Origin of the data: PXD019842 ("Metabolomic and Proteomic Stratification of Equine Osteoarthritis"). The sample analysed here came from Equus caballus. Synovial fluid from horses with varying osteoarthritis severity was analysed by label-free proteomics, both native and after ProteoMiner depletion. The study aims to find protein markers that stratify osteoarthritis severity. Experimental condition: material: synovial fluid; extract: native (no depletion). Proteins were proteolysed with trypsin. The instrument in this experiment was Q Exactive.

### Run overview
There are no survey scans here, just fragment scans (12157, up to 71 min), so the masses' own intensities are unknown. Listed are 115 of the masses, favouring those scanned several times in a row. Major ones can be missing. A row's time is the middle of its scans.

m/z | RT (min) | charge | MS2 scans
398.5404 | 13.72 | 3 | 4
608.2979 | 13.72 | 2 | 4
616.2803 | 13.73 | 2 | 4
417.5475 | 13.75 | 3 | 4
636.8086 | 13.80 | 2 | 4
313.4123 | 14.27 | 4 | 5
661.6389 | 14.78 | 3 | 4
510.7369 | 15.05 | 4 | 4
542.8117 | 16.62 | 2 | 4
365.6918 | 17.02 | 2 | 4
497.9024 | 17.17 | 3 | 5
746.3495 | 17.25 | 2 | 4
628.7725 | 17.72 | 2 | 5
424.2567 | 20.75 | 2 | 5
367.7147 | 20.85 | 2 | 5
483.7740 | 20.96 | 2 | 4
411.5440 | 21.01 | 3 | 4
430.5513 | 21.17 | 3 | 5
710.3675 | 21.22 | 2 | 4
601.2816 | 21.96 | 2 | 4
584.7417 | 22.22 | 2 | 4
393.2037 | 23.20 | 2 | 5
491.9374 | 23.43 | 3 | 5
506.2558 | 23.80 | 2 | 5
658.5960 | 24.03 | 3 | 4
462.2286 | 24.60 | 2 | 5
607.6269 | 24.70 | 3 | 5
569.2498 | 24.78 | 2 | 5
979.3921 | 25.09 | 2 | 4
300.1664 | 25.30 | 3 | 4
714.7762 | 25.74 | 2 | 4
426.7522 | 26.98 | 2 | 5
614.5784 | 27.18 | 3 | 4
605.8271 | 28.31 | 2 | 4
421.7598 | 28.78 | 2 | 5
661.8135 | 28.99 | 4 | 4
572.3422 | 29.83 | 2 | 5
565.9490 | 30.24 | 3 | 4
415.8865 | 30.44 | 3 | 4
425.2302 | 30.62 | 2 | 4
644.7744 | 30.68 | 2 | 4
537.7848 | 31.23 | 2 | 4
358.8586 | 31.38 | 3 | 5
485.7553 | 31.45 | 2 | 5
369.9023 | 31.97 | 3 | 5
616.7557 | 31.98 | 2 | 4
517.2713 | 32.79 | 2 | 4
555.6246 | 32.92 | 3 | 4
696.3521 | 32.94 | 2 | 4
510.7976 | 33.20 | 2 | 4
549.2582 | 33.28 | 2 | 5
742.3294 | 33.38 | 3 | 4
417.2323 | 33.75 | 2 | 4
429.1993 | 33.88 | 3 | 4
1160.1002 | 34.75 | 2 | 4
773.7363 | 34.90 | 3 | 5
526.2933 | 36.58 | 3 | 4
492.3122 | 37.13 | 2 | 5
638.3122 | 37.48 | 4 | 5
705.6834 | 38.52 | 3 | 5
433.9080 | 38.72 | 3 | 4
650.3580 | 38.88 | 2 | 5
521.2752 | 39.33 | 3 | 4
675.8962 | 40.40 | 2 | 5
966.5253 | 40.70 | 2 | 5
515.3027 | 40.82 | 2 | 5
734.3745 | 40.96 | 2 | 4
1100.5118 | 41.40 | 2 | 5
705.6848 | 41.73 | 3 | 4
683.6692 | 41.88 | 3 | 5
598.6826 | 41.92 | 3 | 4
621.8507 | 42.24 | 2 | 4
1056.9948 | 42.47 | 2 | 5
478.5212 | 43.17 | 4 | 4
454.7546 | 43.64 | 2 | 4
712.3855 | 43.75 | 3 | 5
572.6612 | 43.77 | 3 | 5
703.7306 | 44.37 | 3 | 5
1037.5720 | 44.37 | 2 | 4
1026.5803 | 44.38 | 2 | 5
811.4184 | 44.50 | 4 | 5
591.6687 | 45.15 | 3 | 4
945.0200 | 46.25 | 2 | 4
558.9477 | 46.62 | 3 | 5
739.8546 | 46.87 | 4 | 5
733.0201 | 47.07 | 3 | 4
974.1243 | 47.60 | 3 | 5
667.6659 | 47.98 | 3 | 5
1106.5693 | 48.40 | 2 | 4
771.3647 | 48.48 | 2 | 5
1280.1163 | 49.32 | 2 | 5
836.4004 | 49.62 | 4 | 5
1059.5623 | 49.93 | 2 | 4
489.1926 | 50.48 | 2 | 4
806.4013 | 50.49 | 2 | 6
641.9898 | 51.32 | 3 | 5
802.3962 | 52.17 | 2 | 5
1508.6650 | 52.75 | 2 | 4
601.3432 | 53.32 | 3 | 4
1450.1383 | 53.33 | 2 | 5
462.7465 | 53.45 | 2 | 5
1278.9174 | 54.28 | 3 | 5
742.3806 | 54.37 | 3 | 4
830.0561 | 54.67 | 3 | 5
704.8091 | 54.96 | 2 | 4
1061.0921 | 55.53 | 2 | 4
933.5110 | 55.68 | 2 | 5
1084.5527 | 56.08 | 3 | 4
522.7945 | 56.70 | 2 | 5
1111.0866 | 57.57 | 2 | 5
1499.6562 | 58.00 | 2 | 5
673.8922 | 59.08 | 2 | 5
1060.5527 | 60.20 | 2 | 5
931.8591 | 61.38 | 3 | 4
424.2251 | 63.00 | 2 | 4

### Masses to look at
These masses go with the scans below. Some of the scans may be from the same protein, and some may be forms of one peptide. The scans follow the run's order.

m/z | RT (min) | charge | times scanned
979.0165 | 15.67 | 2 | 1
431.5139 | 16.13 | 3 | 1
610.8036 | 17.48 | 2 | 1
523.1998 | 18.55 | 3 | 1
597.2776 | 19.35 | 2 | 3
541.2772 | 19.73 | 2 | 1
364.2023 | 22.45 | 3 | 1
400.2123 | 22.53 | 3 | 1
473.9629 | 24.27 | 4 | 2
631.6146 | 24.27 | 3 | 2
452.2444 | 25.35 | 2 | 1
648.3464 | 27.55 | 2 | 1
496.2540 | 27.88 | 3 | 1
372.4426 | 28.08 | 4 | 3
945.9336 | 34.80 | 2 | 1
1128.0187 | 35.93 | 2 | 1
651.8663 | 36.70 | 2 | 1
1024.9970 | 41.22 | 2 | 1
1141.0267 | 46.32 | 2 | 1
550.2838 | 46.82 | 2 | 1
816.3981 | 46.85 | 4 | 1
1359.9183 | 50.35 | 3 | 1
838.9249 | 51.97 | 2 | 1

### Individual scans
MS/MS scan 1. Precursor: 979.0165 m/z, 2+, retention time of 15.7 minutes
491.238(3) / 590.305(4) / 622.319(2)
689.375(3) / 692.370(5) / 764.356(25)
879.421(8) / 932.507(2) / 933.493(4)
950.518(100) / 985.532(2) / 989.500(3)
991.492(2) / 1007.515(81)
Matches: unknown

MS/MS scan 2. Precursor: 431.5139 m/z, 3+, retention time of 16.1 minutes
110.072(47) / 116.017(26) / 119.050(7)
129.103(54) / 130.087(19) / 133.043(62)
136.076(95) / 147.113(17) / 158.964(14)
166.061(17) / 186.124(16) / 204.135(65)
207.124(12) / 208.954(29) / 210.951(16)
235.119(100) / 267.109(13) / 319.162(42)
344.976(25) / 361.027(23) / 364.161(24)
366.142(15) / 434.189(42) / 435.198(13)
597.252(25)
Matches:
* PHEATC(+57.02)YDDGK - very high
Source protein: Fibronectin (FN1, Q28377)
Annotated peaks: 235.119: b2; 136.076: immonium Y; 204.135: y2; 133.043: immonium C(cam); 129.103: y1-H2O; 110.072: immonium H; 434.189: y4; 319.162: y3; 597.252: y5; 364.161: b3; 130.087: y1-NH3; 147.113: y1; 186.124: y2-H2O; 267.109: internal HE; 435.198: b4; 207.124: a2

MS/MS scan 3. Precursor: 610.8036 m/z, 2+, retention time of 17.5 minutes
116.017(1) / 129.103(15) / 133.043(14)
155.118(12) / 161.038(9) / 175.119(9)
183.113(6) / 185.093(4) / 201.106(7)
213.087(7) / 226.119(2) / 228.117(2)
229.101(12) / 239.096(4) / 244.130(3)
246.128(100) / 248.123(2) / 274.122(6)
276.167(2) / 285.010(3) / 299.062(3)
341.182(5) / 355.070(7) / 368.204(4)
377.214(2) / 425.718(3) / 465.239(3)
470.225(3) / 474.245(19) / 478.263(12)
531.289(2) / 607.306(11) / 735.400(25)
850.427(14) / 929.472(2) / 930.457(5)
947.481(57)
Matches:
* C(+57.02)LPDKETTTR - very high
Source protein: Prothrombin (F2, F7BFJ1)
Annotated peaks: 246.128: a2; 947.481: y8; 735.400: y6; 474.245: y8++; 133.043: a1; 850.427: y7; 478.263: y4; 607.306: y5; 175.119: y1; 213.087: internal PD; 274.122: b2; 341.182: internal PDK; 930.457: y8-NH3; 185.093: internal PD-CO; 368.204: y6++; 470.225: internal PDKE; 465.239: y8-H2O++; 244.130: internal DK; 425.718: y7++; 929.472: y8-H2O; 276.167: y2; 377.214: y3

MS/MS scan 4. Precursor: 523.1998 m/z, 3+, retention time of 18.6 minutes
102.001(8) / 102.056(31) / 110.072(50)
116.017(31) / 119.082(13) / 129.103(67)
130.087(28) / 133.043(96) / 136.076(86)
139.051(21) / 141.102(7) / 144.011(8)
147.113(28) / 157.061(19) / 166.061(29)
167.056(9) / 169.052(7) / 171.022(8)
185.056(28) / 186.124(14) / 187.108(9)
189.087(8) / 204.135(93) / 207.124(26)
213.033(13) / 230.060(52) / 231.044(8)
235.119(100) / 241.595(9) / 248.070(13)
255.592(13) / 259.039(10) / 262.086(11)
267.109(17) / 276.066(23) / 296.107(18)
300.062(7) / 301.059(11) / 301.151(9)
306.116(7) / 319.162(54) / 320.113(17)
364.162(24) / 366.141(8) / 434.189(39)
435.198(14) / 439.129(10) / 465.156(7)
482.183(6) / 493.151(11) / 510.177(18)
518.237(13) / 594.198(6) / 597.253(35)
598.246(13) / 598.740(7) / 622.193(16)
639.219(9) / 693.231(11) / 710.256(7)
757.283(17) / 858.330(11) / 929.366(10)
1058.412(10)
Against scan 2, the neutral mass is about 275.06 Da heavier. Recurring here: scan 2's y1, y2, y3, y4 and y5. Moved by the same mass: scan 2's b2 to 510.177 (b4 here), b3 to 639.219 (b5 here), b4 to 710.256 (b6 here).
Matches:
* C(+57.02)DPHEATC(+57.02)YDDGK - very high
Source protein: Fibronectin (FN1, Q28377)
Annotated peaks: 235.119: internal PH; 133.043: a1; 204.135: y2; 136.076: immonium Y; 129.103: y1-H2O; 319.162: y3; 110.072: immonium H; 434.189: y4; 597.253: y5; 102.056: immonium E; 130.087: y1-NH3; 147.113: y1; 207.124: internal PH-CO; 364.162: internal PHE; 276.066: b2; 510.177: b4; 757.283: y6; 267.109: internal HE; 320.113: b5++; 435.198: internal PHEA; 186.124: y2-H2O; 255.592: b4++; 248.070: a2; 858.330: y7; 262.086: internal TC(+57.02); 929.366: y8; 1058.412: y9; 439.129: internal C(+57.02)YD; 639.219: b5; 301.151: y3-H2O; 187.108: y2-NH3; 710.256: b6; 482.183: a4

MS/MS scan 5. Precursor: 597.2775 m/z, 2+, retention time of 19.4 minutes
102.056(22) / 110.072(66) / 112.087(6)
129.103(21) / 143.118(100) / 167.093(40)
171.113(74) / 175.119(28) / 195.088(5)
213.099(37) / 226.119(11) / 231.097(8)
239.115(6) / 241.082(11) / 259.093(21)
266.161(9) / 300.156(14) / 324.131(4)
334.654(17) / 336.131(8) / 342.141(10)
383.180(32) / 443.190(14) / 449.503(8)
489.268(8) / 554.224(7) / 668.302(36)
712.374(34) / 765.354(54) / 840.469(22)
Matches:
* AVEEPPQTEH(+57.02) - moderate
Source protein: Carboxylic ester hydrolase (LOC100050685, A0A9L0SFT5), if the peptide is right
Annotated peaks: 143.118: a2; 171.113: b2; 110.072: immonium H; 765.354: y6; 213.099: y1; 668.302: y5; 383.180: y6++; 102.056: immonium E; 259.093: internal EE; 334.654: y5++; 443.190: y3; 300.156: b3; 226.119: internal PQ; 241.082: internal EE-H2O; 342.141: y2; 231.097: internal TE; 554.224: y4-NH3; 195.088: y1-H2O; 324.131: y2-H2O

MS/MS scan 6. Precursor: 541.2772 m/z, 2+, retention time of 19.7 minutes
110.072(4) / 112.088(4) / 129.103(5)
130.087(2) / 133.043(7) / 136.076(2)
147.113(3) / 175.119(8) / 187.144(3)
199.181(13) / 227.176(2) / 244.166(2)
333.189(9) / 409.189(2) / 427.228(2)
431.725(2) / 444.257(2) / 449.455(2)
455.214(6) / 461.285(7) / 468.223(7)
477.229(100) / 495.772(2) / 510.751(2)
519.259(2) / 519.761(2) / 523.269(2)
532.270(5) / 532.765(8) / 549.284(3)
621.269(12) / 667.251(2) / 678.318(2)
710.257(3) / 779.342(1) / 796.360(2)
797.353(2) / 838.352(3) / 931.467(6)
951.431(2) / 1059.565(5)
Matches:
* LLC(+57.02)PDGTRK + a sodium ion in place of a proton (+21.982 Da) (site open) - high
Source protein: Serotransferrin (TF, P27425)
Annotated peaks: 199.181: a2; 621.269: b5; 532.765: prec-NH3++; 468.223: b8++; 461.285: y4; 133.043: immonium C(cam); 129.103: y1-H2O; 532.270: prec-H2O++; 112.088: immonium R-NH3; 838.352: y7-NH3; 147.113: y1; 227.176: b2; 678.318: y6-NH3; 130.087: y1-NH3; 951.431: y8-NH3; 444.257: y4-NH3; 779.342: b7

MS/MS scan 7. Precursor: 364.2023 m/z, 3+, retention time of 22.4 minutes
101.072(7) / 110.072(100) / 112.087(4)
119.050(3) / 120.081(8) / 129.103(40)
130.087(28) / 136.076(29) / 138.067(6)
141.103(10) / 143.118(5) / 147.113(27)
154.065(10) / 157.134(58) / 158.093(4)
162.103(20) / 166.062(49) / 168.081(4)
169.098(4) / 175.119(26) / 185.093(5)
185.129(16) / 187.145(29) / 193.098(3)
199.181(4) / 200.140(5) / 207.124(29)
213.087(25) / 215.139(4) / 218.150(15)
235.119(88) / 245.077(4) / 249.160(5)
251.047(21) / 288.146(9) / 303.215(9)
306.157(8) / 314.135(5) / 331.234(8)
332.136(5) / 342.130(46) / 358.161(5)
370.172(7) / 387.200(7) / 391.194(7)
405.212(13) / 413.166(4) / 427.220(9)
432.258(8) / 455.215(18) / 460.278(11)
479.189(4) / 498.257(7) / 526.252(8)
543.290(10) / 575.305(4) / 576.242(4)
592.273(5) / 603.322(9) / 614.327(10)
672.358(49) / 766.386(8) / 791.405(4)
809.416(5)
Matches:
* LAPHPDELAK - very high
Source protein: Immunoglobulin heavy constant mu (IGHM, H9GZQ9)
Annotated peaks: 110.072: immonium H; 157.134: a2; 672.358: y6; 342.130: internal PDE; 129.103: y1-H2O; 130.087: y1-NH3; 147.113: y1; 455.215: internal PDEL; 185.129: b2; 218.150: y2; 405.212: y7++; 460.278: y4; 306.157: internal APH; 331.234: y3; 526.252: internal PDELA; 358.161: internal DEL; 809.416: y7; 200.140: y2-H2O; 575.305: y5; 576.242: internal PHPDE; 479.189: internal HPDE; 791.405: y7-H2O

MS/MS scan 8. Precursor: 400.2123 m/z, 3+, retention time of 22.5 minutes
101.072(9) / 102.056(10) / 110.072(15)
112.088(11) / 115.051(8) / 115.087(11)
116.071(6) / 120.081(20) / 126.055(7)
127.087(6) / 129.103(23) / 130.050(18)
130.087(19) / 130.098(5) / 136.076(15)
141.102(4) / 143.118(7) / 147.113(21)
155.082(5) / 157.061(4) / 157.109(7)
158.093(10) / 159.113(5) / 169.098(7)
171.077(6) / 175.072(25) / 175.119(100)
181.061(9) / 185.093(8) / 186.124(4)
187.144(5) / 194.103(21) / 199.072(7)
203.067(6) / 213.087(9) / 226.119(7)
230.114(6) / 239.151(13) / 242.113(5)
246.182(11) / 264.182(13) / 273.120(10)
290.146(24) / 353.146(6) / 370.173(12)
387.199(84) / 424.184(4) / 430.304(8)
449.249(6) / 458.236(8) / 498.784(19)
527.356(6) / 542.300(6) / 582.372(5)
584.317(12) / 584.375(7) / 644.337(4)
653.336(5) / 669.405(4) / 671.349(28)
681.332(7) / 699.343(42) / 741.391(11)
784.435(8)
Matches:
* DSVRPSGIPDR - moderate
Annotated peaks: 175.119: y1; 387.199: y3; 699.343: b7; 671.349: a7; 175.072: a2; 290.146: y2; 194.103: y3++; 498.784: y9++; 370.173: y3-NH3; 741.391: y7; 112.088: immonium R-NH3; 273.120: y2-NH3; 158.093: y1-NH3; 213.087: internal PD; 458.236: b4; 185.093: internal PS; 681.332: b7-H2O; 157.109: y1-H2O; 542.300: y10++; 449.249: y8++; 203.067: b2; 242.113: internal PSG; 644.337: y6

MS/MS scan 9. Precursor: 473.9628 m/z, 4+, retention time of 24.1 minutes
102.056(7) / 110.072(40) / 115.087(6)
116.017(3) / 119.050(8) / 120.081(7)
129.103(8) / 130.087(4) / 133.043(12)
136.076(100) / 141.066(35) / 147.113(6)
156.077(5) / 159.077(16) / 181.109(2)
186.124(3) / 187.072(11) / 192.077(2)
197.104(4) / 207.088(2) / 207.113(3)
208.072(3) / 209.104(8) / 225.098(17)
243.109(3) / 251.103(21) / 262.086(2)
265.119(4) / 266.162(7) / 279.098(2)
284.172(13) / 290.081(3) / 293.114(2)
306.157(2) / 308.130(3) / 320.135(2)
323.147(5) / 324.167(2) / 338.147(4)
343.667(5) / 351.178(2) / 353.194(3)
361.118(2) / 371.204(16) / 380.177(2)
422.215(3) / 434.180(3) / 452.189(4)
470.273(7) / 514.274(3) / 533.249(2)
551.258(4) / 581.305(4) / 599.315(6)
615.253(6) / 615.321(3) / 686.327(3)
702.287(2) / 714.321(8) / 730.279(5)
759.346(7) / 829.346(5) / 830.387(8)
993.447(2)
Matches:
* ADYEAHNVYAC(+57.02)EVSHK - very high
Source protein: Ig-like domain-containing protein (A0A3Q2LJM7)
Annotated peaks: 136.076: immonium Y; 110.072: immonium H; 251.103: internal DY-CO; 225.098: internal SH; 371.204: y3; 159.077: a2; 284.172: y2; 133.043: immonium C(cam); 187.072: b2; 209.104: internal AH; 129.103: y1-H2O; 830.387: y7; 266.162: y2-H2O; 102.056: immonium E; 759.346: y6; 470.273: y4; 147.113: y1; 599.315: y5; 323.147: internal AHN; 581.305: y5-H2O; 265.119: internal YE-CO; 197.104: internal SH-CO; 130.087: y1-NH3; 338.147: internal EAH; 452.189: internal EAHN; 422.215: internal AHNV; 353.194: y3-H2O; 290.081: internal C(+57.02)E; 993.447: y8; 181.109: internal AH-CO; 306.157: internal VSH-H2O; 279.098: internal DY; 207.088: internal SH-H2O; 361.118: internal AC(+57.02)E; 293.114: internal YE; 262.086: internal C(+57.02)E-CO; 320.135: internal EAH-H2O; 380.177: y6++; 351.178: internal HNV; 324.167: internal VSH

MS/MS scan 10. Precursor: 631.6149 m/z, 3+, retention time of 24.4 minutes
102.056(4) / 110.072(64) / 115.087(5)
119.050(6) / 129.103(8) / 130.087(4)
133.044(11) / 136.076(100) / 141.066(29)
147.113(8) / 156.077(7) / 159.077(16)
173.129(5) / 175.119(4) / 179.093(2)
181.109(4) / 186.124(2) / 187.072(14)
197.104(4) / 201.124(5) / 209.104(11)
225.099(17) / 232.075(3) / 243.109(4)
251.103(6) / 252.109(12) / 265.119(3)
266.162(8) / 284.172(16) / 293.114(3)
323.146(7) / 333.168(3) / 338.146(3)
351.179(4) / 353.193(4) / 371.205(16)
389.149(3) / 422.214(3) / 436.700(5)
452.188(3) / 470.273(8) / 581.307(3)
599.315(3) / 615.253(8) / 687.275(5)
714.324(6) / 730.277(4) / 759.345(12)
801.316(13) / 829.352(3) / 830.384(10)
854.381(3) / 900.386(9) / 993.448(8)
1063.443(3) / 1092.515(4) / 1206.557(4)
The same neutral mass as scan 9, in a different charge state and at about the same time. Recurring here: scan 9's y1, y2, y3, y4, y5, y6, y7 and y8.
Matches:
* ADYEAHNVYAC(+57.02)EVSHK - very high
Source protein: Ig-like domain-containing protein (A0A3Q2LJM7)
Annotated peaks: 136.076: immonium Y; 110.072: immonium H; 225.099: internal SH; 371.205: y3; 159.077: a2; 284.172: y2; 187.072: b2; 801.316: b7; 759.345: y6; 252.109: internal HN; 133.044: immonium C(cam); 209.104: internal AH; 830.384: y7; 900.386: b8; 993.448: y8; 129.103: y1-H2O; 266.162: y2-H2O; 147.113: y1; 470.273: y4; 323.146: internal AHN; 687.275: b6; 102.056: immonium E; 353.193: y3-H2O; 1092.515: y9; 351.179: internal HNV; 197.104: internal SH-CO; 130.087: y1-NH3; 181.109: internal AH-CO; 1206.557: y10; 265.119: internal YE-CO; 232.075: internal AC(+57.02); 338.146: internal EAH; 599.315: y5; 452.188: internal EAHN; 293.114: internal YE; 1063.443: b9; 389.149: internal C(+57.02)EV; 422.214: internal AHNV; 581.307: y5-H2O

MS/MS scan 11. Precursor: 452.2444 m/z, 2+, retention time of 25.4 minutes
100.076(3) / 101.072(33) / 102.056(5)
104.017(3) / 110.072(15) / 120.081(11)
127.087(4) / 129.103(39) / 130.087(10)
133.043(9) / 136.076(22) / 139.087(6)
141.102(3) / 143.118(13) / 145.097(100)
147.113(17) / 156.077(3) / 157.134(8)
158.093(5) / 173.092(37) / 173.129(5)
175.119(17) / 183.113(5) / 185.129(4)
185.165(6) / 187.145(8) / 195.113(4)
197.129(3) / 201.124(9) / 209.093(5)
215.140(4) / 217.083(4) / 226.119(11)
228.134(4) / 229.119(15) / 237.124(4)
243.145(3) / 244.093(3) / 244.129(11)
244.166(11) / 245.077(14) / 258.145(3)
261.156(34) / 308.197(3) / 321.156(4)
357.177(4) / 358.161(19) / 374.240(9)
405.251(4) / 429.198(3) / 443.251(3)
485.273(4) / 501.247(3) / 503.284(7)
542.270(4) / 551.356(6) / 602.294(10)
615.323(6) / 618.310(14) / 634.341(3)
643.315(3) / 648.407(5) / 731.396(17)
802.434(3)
Matches:
* TALDQ(+0.98)INK - very high
Source protein: Histidine-rich glycoprotein (hrg, A0A915VF08)
Annotated peaks: 145.097: a2; 129.103: y1-H2O; 173.092: b2; 261.156: y2; 358.161: internal LDQ(+0.98); 731.396: y6; 147.113: y1; 618.310: y5; 244.129: y2-NH3; 130.087: y1-NH3; 374.240: y3; 503.284: y4; 357.177: internal Q(+0.98)IN; 485.273: y4-H2O; 802.434: y7; 429.198: internal ALDQ(+0.98); 243.145: y2-H2O

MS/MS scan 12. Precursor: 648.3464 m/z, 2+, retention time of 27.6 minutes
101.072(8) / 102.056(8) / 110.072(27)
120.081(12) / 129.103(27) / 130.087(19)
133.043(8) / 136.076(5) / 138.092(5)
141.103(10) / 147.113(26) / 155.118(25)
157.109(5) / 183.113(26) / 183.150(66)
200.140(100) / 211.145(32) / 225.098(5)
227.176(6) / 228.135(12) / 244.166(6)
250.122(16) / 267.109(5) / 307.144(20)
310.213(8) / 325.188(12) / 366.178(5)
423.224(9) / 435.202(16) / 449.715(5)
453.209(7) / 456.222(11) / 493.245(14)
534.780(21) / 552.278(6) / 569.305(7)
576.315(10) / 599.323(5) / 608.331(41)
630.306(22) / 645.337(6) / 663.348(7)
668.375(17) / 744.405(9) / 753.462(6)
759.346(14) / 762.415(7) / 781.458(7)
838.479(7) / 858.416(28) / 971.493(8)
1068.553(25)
Matches:
* NLPIVEHSVC(+57.02)K - very high
Source protein: Prothrombin (F2, F7BFJ1)
Annotated peaks: 200.140: a2; 183.150: internal LP-CO; 211.145: internal LP; 858.416: y7; 110.072: immonium H; 129.103: y1-H2O; 147.113: y1; 1068.553: y9; 630.306: y5; 534.780: y9++; 307.144: y2; 130.087: y1-NH3; 759.346: y6; 493.245: y4; 228.135: b2; 325.188: b3; 576.315: internal PIVEH; 310.213: internal PIV; 133.043: immonium C(cam); 971.493: y8; 102.056: immonium E; 663.348: internal PIVEHS; 453.209: internal VEHS; 267.109: internal EH; 225.098: internal HS; 366.178: internal VEH

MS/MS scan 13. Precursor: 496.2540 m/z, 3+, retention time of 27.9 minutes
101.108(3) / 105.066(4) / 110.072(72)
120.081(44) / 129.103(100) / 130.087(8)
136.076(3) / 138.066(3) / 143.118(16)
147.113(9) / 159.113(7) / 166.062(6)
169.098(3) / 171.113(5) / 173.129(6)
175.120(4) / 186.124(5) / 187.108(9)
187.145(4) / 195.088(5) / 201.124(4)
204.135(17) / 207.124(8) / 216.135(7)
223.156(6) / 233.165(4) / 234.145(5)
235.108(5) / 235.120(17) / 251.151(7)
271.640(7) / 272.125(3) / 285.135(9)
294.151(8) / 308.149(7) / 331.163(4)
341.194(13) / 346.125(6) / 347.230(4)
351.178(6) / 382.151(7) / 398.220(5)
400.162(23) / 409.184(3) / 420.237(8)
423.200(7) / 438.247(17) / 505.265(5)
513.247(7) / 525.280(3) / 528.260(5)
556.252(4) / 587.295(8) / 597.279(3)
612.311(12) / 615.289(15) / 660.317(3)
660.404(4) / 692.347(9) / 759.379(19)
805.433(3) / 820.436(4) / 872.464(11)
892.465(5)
Matches:
* SKDFHLFSSPHGK - very high
Source protein: Serotransferrin (TF, P27425)
Annotated peaks: 129.103: y1-H2O; 110.072: immonium H; 120.081: immonium F; 400.162: internal DFH; 759.379: y7; 204.135: y2; 235.120: internal PH; 438.247: y4; 615.289: b5; 341.194: y3; 612.311: y6; 872.464: y8; 187.108: y2-NH3; 285.135: internal FH; 147.113: y1; 587.295: a5; 207.124: internal PH-CO; 420.237: y4-H2O; 130.087: y1-NH3; 251.151: internal HL; 216.135: b2; 308.149: b5++; 513.247: internal DFHL; 223.156: internal HL-CO; 195.088: internal HG; 235.108: internal FS; 186.124: y2-H2O; 505.265: y9++; 528.260: internal KDFH; 398.220: internal FHL; 331.163: b3; 409.184: internal SSPH; 101.108: immonium K; 597.279: b5-H2O; 272.125: internal SSP; 525.280: y5

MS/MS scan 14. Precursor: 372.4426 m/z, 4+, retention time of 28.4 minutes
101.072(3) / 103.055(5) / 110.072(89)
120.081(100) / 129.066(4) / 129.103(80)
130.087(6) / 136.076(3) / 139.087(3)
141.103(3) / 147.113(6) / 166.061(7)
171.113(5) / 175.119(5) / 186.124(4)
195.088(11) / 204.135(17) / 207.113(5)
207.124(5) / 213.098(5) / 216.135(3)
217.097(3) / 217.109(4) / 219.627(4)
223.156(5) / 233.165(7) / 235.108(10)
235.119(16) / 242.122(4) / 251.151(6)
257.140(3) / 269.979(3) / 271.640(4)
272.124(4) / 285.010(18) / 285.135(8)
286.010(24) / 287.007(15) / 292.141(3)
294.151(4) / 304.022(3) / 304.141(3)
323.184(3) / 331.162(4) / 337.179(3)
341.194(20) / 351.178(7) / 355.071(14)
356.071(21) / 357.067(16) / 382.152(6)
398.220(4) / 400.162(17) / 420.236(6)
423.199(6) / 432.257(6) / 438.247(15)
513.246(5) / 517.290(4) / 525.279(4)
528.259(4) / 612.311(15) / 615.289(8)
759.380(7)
Same neutral mass as scan 13, in a different charge state. Shared peaks include scan 13's b5, y1, y2, y3, y4, y5, y6 and y7.
Matches:
* SKDFHLFSSPHGK - very high
Source protein: Serotransferrin (TF, P27425)
Annotated peaks: 120.081: immonium F; 110.072: immonium H; 129.103: y1-H2O; 341.194: y3; 400.162: internal DFH; 204.135: y2; 235.119: internal PH; 438.247: y4; 612.311: y6; 195.088: internal HG; 235.108: internal FS; 285.135: internal FH; 615.289: b5; 759.380: y7; 420.236: y4-H2O; 147.113: y1; 251.151: internal HL; 130.087: y1-NH3; 207.124: internal PH-CO; 513.246: internal DFHL; 223.156: internal HL-CO; 207.113: internal FS-CO; 528.259: internal KDFH; 398.220: internal FHL; 525.279: y5; 331.162: b3; 219.627: y4++; 186.124: y2-H2O; 272.124: internal SSP; 323.184: y3-H2O; 257.140: internal FH-CO; 337.179: y9+++; 292.141: internal PHG; 216.135: b2; 217.097: internal FS-H2O

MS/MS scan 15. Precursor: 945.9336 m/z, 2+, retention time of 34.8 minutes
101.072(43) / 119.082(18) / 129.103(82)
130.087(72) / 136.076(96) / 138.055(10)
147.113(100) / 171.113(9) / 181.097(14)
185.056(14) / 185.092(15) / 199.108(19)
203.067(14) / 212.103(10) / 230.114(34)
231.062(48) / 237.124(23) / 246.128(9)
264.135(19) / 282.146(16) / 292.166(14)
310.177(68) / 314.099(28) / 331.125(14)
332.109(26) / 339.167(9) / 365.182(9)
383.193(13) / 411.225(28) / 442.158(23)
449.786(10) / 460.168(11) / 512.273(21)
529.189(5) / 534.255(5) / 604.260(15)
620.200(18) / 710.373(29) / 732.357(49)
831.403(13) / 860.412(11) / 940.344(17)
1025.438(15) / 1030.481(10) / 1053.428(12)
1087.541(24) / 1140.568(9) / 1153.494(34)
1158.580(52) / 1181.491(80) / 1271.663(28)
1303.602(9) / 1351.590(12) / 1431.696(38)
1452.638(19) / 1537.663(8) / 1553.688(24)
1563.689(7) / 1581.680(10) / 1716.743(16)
Matches: no reliable match

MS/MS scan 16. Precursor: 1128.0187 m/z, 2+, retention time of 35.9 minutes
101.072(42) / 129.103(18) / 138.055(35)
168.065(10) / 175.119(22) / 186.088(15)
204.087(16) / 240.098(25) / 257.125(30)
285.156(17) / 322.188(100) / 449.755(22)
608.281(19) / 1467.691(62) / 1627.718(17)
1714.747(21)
Matches:
* VGQQQSC(+57.02)PTC(+57.02)STSLLNGDFR - high
Source protein: Inter-alpha-trypsin inhibitor heavy chain H1 (ITIH1, A0A9L0S1S1)
Annotated peaks: 322.188: y2; 1467.691: y13; 101.072: immonium Q; 257.125: internal QQ; 175.119: y1; 1714.747: y15; 608.281: y5; 129.103: a2; 1627.718: y14; 285.156: b3; 186.088: internal GQ

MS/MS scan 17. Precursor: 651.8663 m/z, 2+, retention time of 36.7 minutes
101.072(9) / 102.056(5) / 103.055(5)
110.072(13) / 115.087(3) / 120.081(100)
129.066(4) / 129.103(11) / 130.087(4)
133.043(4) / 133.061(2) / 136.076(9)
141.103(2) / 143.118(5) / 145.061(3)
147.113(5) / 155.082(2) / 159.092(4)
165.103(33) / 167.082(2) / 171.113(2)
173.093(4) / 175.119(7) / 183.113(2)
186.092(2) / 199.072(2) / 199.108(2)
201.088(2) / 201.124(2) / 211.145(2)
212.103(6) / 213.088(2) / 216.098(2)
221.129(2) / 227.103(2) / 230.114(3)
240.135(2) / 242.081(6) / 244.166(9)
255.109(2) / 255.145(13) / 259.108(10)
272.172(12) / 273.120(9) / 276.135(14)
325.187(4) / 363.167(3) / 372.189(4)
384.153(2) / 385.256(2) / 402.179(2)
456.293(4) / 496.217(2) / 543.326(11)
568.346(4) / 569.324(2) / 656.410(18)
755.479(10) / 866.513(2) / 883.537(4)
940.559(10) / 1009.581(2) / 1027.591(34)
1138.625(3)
Matches:
* FQSGQVLSALPR - very high
Source protein: Carboxypeptidase B2 (CPB2, A0A5F5PLV2)
Annotated peaks: 120.081: immonium F; 1027.591: y10; 656.410: y6; 276.135: b2; 255.145: y2-NH3; 272.172: y2; 543.326: y5; 940.559: y9; 259.108: b2-NH3; 755.479: y7; 101.072: immonium Q; 273.120: internal QSG; 175.119: y1; 372.189: internal SGQV; 456.293: y4; 883.537: y8; 1138.625: y11-NH3; 363.167: b3; 145.061: internal SG; 183.113: internal LS-H2O; 211.145: internal LP; 255.109: internal QSG-H2O; 866.513: y8-NH3; 201.124: internal LS; 216.098: internal QS; 385.256: y3; 1009.581: y10-H2O; 402.179: b4-H2O; 569.324: y11-H2O++

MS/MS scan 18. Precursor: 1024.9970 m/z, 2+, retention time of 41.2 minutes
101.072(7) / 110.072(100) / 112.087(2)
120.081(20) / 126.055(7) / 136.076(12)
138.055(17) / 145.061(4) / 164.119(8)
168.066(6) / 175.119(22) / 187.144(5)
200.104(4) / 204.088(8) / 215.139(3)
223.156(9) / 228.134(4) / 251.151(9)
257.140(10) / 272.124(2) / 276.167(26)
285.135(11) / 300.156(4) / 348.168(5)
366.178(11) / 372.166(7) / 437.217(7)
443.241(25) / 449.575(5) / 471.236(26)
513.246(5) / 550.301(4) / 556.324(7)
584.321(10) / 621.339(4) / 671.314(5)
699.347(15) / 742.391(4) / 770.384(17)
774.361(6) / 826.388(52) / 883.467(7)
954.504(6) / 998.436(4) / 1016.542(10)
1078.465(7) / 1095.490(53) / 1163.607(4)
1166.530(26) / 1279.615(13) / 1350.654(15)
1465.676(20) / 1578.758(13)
Matches:
* VSFHLDALAPGDGGLYTC(+57.02)R - very high
Source protein: Alpha-1-B glycoprotein (A1BG, F6VJR6)
Annotated peaks: 110.072: immonium H; 1095.490: y10; 826.388: y7; 471.236: b4; 1166.530: y11; 443.241: a4; 175.119: y1; 1465.676: y14; 120.081: immonium F; 770.384: b7; 699.347: b6; 1350.654: y13; 1578.758: y15; 1279.615: y12; 136.076: immonium Y; 366.178: internal HLD; 285.135: internal FH; 257.140: internal FH-CO; 584.321: b5; 251.151: internal HL; 223.156: internal HL-CO; 883.467: b8; 556.324: a5; 437.217: internal HLDA; 1078.465: y10-NH3; 372.166: internal SFH; 954.504: b9; 513.246: internal FHLD; 998.436: y9; 300.156: internal LDA; 228.134: internal GGL; 742.391: a7; 112.087: immonium R-NH3

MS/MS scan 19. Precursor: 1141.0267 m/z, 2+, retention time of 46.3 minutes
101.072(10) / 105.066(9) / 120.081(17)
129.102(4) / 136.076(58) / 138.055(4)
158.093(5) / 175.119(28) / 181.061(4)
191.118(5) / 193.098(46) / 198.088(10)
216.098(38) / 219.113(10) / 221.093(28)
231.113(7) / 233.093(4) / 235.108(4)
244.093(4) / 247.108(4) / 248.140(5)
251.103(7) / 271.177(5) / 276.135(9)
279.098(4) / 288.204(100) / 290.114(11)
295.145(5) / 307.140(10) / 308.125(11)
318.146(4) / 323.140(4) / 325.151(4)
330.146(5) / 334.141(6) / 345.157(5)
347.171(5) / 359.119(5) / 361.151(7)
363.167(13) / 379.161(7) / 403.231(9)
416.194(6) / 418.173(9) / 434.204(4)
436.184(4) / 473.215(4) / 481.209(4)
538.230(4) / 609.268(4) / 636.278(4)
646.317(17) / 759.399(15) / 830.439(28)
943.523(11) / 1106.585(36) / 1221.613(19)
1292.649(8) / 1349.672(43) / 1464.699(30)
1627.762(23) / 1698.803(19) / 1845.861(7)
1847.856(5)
Matches:
* GYSQFAYDGADYIALNEDLR - very high
Source protein: a variant or close relative of Ig-like domain-containing protein (A0A3Q2HJE2)
Annotated peaks: 288.204: y2; 136.076: immonium Y; 193.098: a2; 1349.672: y12; 216.098: internal SQ; 1106.585: y9; 1464.699: y13; 175.119: y1; 830.439: y7; 221.093: b2; 1627.762: y14; 1221.613: y10; 1698.803: y15; 646.317: y5; 120.081: immonium F; 759.399: y6; 363.167: internal SQF; 290.114: b3-H2O; 308.125: b3; 943.523: y8; 198.088: internal SQ-H2O; 219.113: internal FA; 101.072: immonium Q; 276.135: internal QF; 418.173: b4-H2O; 403.231: y3; 1292.649: y11; 361.151: internal YSQ-H2O; 1845.861: y16; 251.103: internal YS; 379.161: internal YSQ; 347.171: internal QFA; 191.118: internal FA-CO; 271.177: y2-NH3; 248.140: internal QF-CO; 345.157: internal SQF-H2O; 158.093: y1-NH3; 359.119: internal NED; 233.093: internal YS-H2O; 434.204: internal SQFA; 235.108: internal AY; 279.098: internal YD; 436.184: b4; 244.093: internal NE; 636.278: b6-H2O

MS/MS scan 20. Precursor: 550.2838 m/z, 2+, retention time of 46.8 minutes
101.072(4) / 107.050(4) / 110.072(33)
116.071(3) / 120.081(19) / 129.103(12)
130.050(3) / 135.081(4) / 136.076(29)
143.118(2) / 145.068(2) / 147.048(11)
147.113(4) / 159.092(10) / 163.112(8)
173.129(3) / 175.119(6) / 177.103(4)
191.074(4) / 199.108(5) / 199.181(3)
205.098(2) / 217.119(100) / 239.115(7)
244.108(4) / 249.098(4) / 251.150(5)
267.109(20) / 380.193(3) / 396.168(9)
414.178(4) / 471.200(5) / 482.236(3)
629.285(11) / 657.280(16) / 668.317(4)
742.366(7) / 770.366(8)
Matches:
* HEFGWILPT - very high
Source protein: Carboxylic ester hydrolase (LOC100050685, A0A9L0SFT5)
Annotated peaks: 217.119: y2; 110.072: immonium H; 267.109: b2; 120.081: immonium F; 657.280: b5; 629.285: a5; 159.092: immonium W; 396.168: b3-H2O; 770.366: b6; 742.366: a6; 239.115: a2; 199.108: y2-H2O; 471.200: b4; 244.108: internal GW; 249.098: b2-H2O; 177.103: internal FG-CO; 414.178: b3; 205.098: internal FG

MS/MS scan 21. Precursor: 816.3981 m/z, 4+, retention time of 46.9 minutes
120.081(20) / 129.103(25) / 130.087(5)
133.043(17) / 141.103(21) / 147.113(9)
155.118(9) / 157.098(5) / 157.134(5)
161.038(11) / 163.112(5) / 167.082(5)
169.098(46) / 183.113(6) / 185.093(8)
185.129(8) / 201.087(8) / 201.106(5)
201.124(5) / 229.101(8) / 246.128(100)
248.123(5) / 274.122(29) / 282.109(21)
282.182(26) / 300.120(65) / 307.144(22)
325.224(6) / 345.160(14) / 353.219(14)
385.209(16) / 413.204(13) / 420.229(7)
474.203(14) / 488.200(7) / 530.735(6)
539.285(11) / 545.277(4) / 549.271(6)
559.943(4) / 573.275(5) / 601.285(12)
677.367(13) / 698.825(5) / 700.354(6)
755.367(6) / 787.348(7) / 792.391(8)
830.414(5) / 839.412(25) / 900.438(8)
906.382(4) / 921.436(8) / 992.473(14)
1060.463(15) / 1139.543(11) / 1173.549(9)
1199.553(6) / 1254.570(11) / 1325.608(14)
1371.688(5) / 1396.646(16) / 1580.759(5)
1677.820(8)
Matches:
* SPVEDVC(+57.02)TAK(+114.03)PRDIPVNPMC(+57.02)IYRSSEK - very low
Source protein: Antithrombin-III (SERPINC1, P41361, Bos taurus), a common contaminant, if the peptide is right
Annotated peaks: 129.103: y1-H2O; 133.043: immonium C(cam); 385.209: a4; 413.204: b4; 147.113: y1; 1173.549: y9; 185.093: b2; 130.087: y1-NH3; 157.098: a2; 1580.759: y13; 167.082: b2-H2O

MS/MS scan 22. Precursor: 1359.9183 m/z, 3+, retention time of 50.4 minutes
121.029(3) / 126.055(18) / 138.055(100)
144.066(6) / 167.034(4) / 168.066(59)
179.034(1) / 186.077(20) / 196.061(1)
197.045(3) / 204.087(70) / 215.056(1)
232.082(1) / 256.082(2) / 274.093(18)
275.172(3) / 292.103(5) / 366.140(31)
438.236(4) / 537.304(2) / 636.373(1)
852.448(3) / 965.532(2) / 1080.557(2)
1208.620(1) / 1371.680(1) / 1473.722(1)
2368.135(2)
Matches: no confident match

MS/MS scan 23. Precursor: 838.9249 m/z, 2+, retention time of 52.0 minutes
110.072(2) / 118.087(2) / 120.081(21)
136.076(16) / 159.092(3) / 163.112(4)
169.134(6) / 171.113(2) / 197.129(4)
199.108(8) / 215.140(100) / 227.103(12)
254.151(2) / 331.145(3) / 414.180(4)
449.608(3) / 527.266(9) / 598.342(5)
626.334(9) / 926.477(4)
Matches:
* VPVGC(+57.02)LVSNYFPEPV - high
Source protein: Immunoglobulin heavy constant mu (IGHM, H9GZQ9)
Annotated peaks: 215.140: y2; 120.081: immonium F; 136.076: immonium Y; 227.103: internal PE; 626.334: b6; 527.266: internal PVGC(+57.02)L; 199.108: internal PE-CO; 169.134: a2; 598.342: a6; 414.180: internal PVGC(+57.02); 926.477: b9; 197.129: b2; 331.145: internal GC(+57.02)L; 254.151: internal PVG; 118.087: y1

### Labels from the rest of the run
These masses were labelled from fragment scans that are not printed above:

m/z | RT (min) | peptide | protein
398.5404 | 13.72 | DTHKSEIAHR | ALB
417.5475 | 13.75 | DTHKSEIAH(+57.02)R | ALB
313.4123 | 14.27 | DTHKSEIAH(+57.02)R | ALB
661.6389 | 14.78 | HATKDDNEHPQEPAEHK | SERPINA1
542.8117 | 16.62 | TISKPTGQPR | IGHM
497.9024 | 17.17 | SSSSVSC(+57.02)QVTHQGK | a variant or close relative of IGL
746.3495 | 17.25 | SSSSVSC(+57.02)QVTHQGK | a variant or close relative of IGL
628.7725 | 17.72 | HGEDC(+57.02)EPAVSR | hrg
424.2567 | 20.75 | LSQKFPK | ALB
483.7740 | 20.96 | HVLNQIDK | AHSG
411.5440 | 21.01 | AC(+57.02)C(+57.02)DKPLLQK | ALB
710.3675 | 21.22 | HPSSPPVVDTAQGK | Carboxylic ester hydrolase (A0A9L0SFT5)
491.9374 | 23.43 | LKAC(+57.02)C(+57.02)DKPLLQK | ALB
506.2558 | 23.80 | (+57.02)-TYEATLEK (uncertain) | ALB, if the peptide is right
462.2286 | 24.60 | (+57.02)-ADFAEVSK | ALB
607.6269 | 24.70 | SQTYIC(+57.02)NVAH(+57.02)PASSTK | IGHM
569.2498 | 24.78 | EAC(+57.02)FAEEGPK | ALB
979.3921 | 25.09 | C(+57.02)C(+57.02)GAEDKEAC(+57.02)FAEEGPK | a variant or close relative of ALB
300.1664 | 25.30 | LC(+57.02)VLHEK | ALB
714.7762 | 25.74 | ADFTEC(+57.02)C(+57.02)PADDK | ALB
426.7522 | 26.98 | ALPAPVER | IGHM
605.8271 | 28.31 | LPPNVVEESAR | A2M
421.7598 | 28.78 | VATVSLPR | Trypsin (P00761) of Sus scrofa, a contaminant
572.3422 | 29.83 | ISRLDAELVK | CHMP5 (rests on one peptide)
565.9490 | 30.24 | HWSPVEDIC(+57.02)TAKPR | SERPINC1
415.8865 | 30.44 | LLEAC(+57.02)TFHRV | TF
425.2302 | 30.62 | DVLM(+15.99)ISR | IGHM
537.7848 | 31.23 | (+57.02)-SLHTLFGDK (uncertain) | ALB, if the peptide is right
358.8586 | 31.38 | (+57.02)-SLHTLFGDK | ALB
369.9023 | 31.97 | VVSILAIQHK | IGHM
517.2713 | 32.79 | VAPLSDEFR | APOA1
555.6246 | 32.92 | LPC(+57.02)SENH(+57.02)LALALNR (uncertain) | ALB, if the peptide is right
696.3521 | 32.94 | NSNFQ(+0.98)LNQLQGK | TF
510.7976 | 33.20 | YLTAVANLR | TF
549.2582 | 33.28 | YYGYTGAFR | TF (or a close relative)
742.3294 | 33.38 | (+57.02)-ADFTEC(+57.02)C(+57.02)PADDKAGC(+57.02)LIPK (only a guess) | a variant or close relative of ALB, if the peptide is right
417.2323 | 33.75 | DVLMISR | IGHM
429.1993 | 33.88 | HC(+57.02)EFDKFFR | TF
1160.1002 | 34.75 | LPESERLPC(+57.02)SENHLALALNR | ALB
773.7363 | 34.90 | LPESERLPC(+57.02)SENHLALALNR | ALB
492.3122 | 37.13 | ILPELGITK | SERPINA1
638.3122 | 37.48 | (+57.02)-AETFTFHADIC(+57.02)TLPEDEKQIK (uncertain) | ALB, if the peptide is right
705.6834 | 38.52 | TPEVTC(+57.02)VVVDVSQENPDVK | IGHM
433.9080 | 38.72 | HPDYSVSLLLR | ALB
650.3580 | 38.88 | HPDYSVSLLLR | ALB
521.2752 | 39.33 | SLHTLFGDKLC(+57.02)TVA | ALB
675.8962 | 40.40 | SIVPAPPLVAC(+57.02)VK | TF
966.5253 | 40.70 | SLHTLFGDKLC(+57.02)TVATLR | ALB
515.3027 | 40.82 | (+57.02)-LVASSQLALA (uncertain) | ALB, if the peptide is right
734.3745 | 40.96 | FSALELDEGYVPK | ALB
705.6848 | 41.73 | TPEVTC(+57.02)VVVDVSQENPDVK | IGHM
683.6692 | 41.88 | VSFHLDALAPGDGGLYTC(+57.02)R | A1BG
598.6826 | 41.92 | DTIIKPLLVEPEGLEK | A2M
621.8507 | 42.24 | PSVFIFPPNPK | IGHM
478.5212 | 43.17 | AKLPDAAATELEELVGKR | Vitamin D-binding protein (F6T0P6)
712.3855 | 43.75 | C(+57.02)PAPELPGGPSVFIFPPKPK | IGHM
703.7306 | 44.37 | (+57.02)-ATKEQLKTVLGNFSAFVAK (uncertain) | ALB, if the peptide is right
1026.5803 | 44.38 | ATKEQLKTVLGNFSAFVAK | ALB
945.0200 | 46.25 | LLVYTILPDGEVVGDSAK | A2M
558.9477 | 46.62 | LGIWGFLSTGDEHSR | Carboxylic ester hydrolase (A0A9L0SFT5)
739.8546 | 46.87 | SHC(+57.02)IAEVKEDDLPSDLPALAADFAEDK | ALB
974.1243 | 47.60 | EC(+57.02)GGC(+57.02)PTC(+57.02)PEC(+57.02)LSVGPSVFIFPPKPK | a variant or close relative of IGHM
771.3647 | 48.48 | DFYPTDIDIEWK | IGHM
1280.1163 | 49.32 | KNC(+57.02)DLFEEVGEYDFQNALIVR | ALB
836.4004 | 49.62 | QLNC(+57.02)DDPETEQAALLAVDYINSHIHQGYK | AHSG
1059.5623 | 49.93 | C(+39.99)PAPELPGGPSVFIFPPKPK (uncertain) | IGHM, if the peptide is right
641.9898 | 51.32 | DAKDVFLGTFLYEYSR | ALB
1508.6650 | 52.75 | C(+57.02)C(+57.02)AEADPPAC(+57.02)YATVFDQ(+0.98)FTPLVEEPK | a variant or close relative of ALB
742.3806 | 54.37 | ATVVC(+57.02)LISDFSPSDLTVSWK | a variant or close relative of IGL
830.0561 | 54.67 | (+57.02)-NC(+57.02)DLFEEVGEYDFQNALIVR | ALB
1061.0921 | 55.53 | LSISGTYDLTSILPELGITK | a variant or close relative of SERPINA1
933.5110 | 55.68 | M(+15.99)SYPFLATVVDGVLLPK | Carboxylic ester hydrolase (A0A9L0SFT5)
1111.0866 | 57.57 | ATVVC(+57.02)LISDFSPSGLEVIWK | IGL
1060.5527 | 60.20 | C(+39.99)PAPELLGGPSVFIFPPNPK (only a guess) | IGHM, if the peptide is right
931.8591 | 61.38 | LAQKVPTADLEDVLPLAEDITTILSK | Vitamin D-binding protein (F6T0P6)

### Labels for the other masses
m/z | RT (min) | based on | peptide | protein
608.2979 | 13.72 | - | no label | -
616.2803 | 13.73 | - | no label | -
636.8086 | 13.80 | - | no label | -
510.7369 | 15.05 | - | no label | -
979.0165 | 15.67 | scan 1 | no label | -
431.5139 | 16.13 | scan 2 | PHEATC(+57.02)YDDGK | FN1
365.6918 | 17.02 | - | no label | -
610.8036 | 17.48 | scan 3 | C(+57.02)LPDKETTTR | Prothrombin (F7BFJ1)
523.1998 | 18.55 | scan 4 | C(+57.02)DPHEATC(+57.02)YDDGK | FN1
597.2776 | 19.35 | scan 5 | AVEEPPQTEH(+57.02) (uncertain) | Carboxylic ester hydrolase (A0A9L0SFT5), if the peptide is right
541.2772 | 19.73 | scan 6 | LLC(+57.02)PDGTRK + a sodium ion in place of a proton (+21.982 Da) (site open) | TF
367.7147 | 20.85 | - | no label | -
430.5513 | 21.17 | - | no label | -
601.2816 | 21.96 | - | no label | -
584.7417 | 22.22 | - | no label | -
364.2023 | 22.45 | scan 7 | LAPHPDELAK | IGHM
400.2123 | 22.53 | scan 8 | DSVRPSGIPDR (uncertain) | -
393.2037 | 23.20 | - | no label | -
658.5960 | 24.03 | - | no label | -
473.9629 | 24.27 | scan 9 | ADYEAHNVYAC(+57.02)EVSHK | Ig-like domain-containing protein (A0A3Q2LJM7)
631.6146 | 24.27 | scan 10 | ADYEAHNVYAC(+57.02)EVSHK | Ig-like domain-containing protein (A0A3Q2LJM7)
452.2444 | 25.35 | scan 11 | TALDQ(+0.98)INK | hrg
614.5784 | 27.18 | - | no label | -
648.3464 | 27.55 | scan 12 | NLPIVEHSVC(+57.02)K | Prothrombin (F7BFJ1)
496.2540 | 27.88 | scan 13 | SKDFHLFSSPHGK | TF
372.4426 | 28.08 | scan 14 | SKDFHLFSSPHGK | TF
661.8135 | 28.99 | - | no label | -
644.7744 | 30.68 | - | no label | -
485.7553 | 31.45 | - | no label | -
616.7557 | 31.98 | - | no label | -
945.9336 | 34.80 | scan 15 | no label | -
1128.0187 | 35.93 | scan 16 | VGQQQSC(+57.02)PTC(+57.02)STSLLNGDFR | ITIH1
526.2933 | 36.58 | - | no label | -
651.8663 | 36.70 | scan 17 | FQSGQVLSALPR | CPB2
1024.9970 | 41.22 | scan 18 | VSFHLDALAPGDGGLYTC(+57.02)R | A1BG
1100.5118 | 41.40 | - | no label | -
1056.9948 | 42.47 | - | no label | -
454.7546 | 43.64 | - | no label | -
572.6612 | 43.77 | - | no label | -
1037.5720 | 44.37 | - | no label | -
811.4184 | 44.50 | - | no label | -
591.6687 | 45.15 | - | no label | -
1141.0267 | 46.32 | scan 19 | GYSQFAYDGADYIALNEDLR | a variant or close relative of Ig-like domain-containing protein (A0A3Q2HJE2)
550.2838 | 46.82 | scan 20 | HEFGWILPT | Carboxylic ester hydrolase (A0A9L0SFT5)
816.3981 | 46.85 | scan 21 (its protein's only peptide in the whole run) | SPVEDVC(+57.02)TAK(+114.03)PRDIPVNPMC(+57.02)IYRSSEK (only a guess) | SERPINC1 of Bos taurus, a contaminant, if the peptide is right (rests on one peptide)
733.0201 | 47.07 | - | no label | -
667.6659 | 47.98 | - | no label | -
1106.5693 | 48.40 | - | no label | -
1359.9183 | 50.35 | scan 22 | no label | -
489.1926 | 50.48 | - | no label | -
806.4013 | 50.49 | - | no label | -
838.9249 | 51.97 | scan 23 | VPVGC(+57.02)LVSNYFPEPV | IGHM
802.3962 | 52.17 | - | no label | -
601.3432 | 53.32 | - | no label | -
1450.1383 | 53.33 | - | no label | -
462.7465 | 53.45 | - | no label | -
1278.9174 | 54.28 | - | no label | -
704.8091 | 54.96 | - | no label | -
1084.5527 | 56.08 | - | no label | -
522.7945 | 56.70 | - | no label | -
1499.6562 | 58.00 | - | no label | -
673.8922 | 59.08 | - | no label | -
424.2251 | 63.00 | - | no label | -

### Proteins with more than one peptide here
- Scans 2 and 4: 2 peptides of Fibronectin (FN1, Q28377). These scans cover residues 2379-2391 of its 2477 residues.
- Scans 3 and 12: 2 peptides of Prothrombin (F2, F7BFJ1). These scans cover residues 482-491 and 527-537 of its 622 residues.
- Scans 6, 13 and 14: 2 peptides of Serotransferrin (TF, P27425). These scans cover residues 300-312 and 588-596 of its 706 residues.
- Scans 7 and 23: 2 peptides of Immunoglobulin heavy constant mu (IGHM, H9GZQ9). These scans cover residues 152-166 and 358-367 of its 525 residues.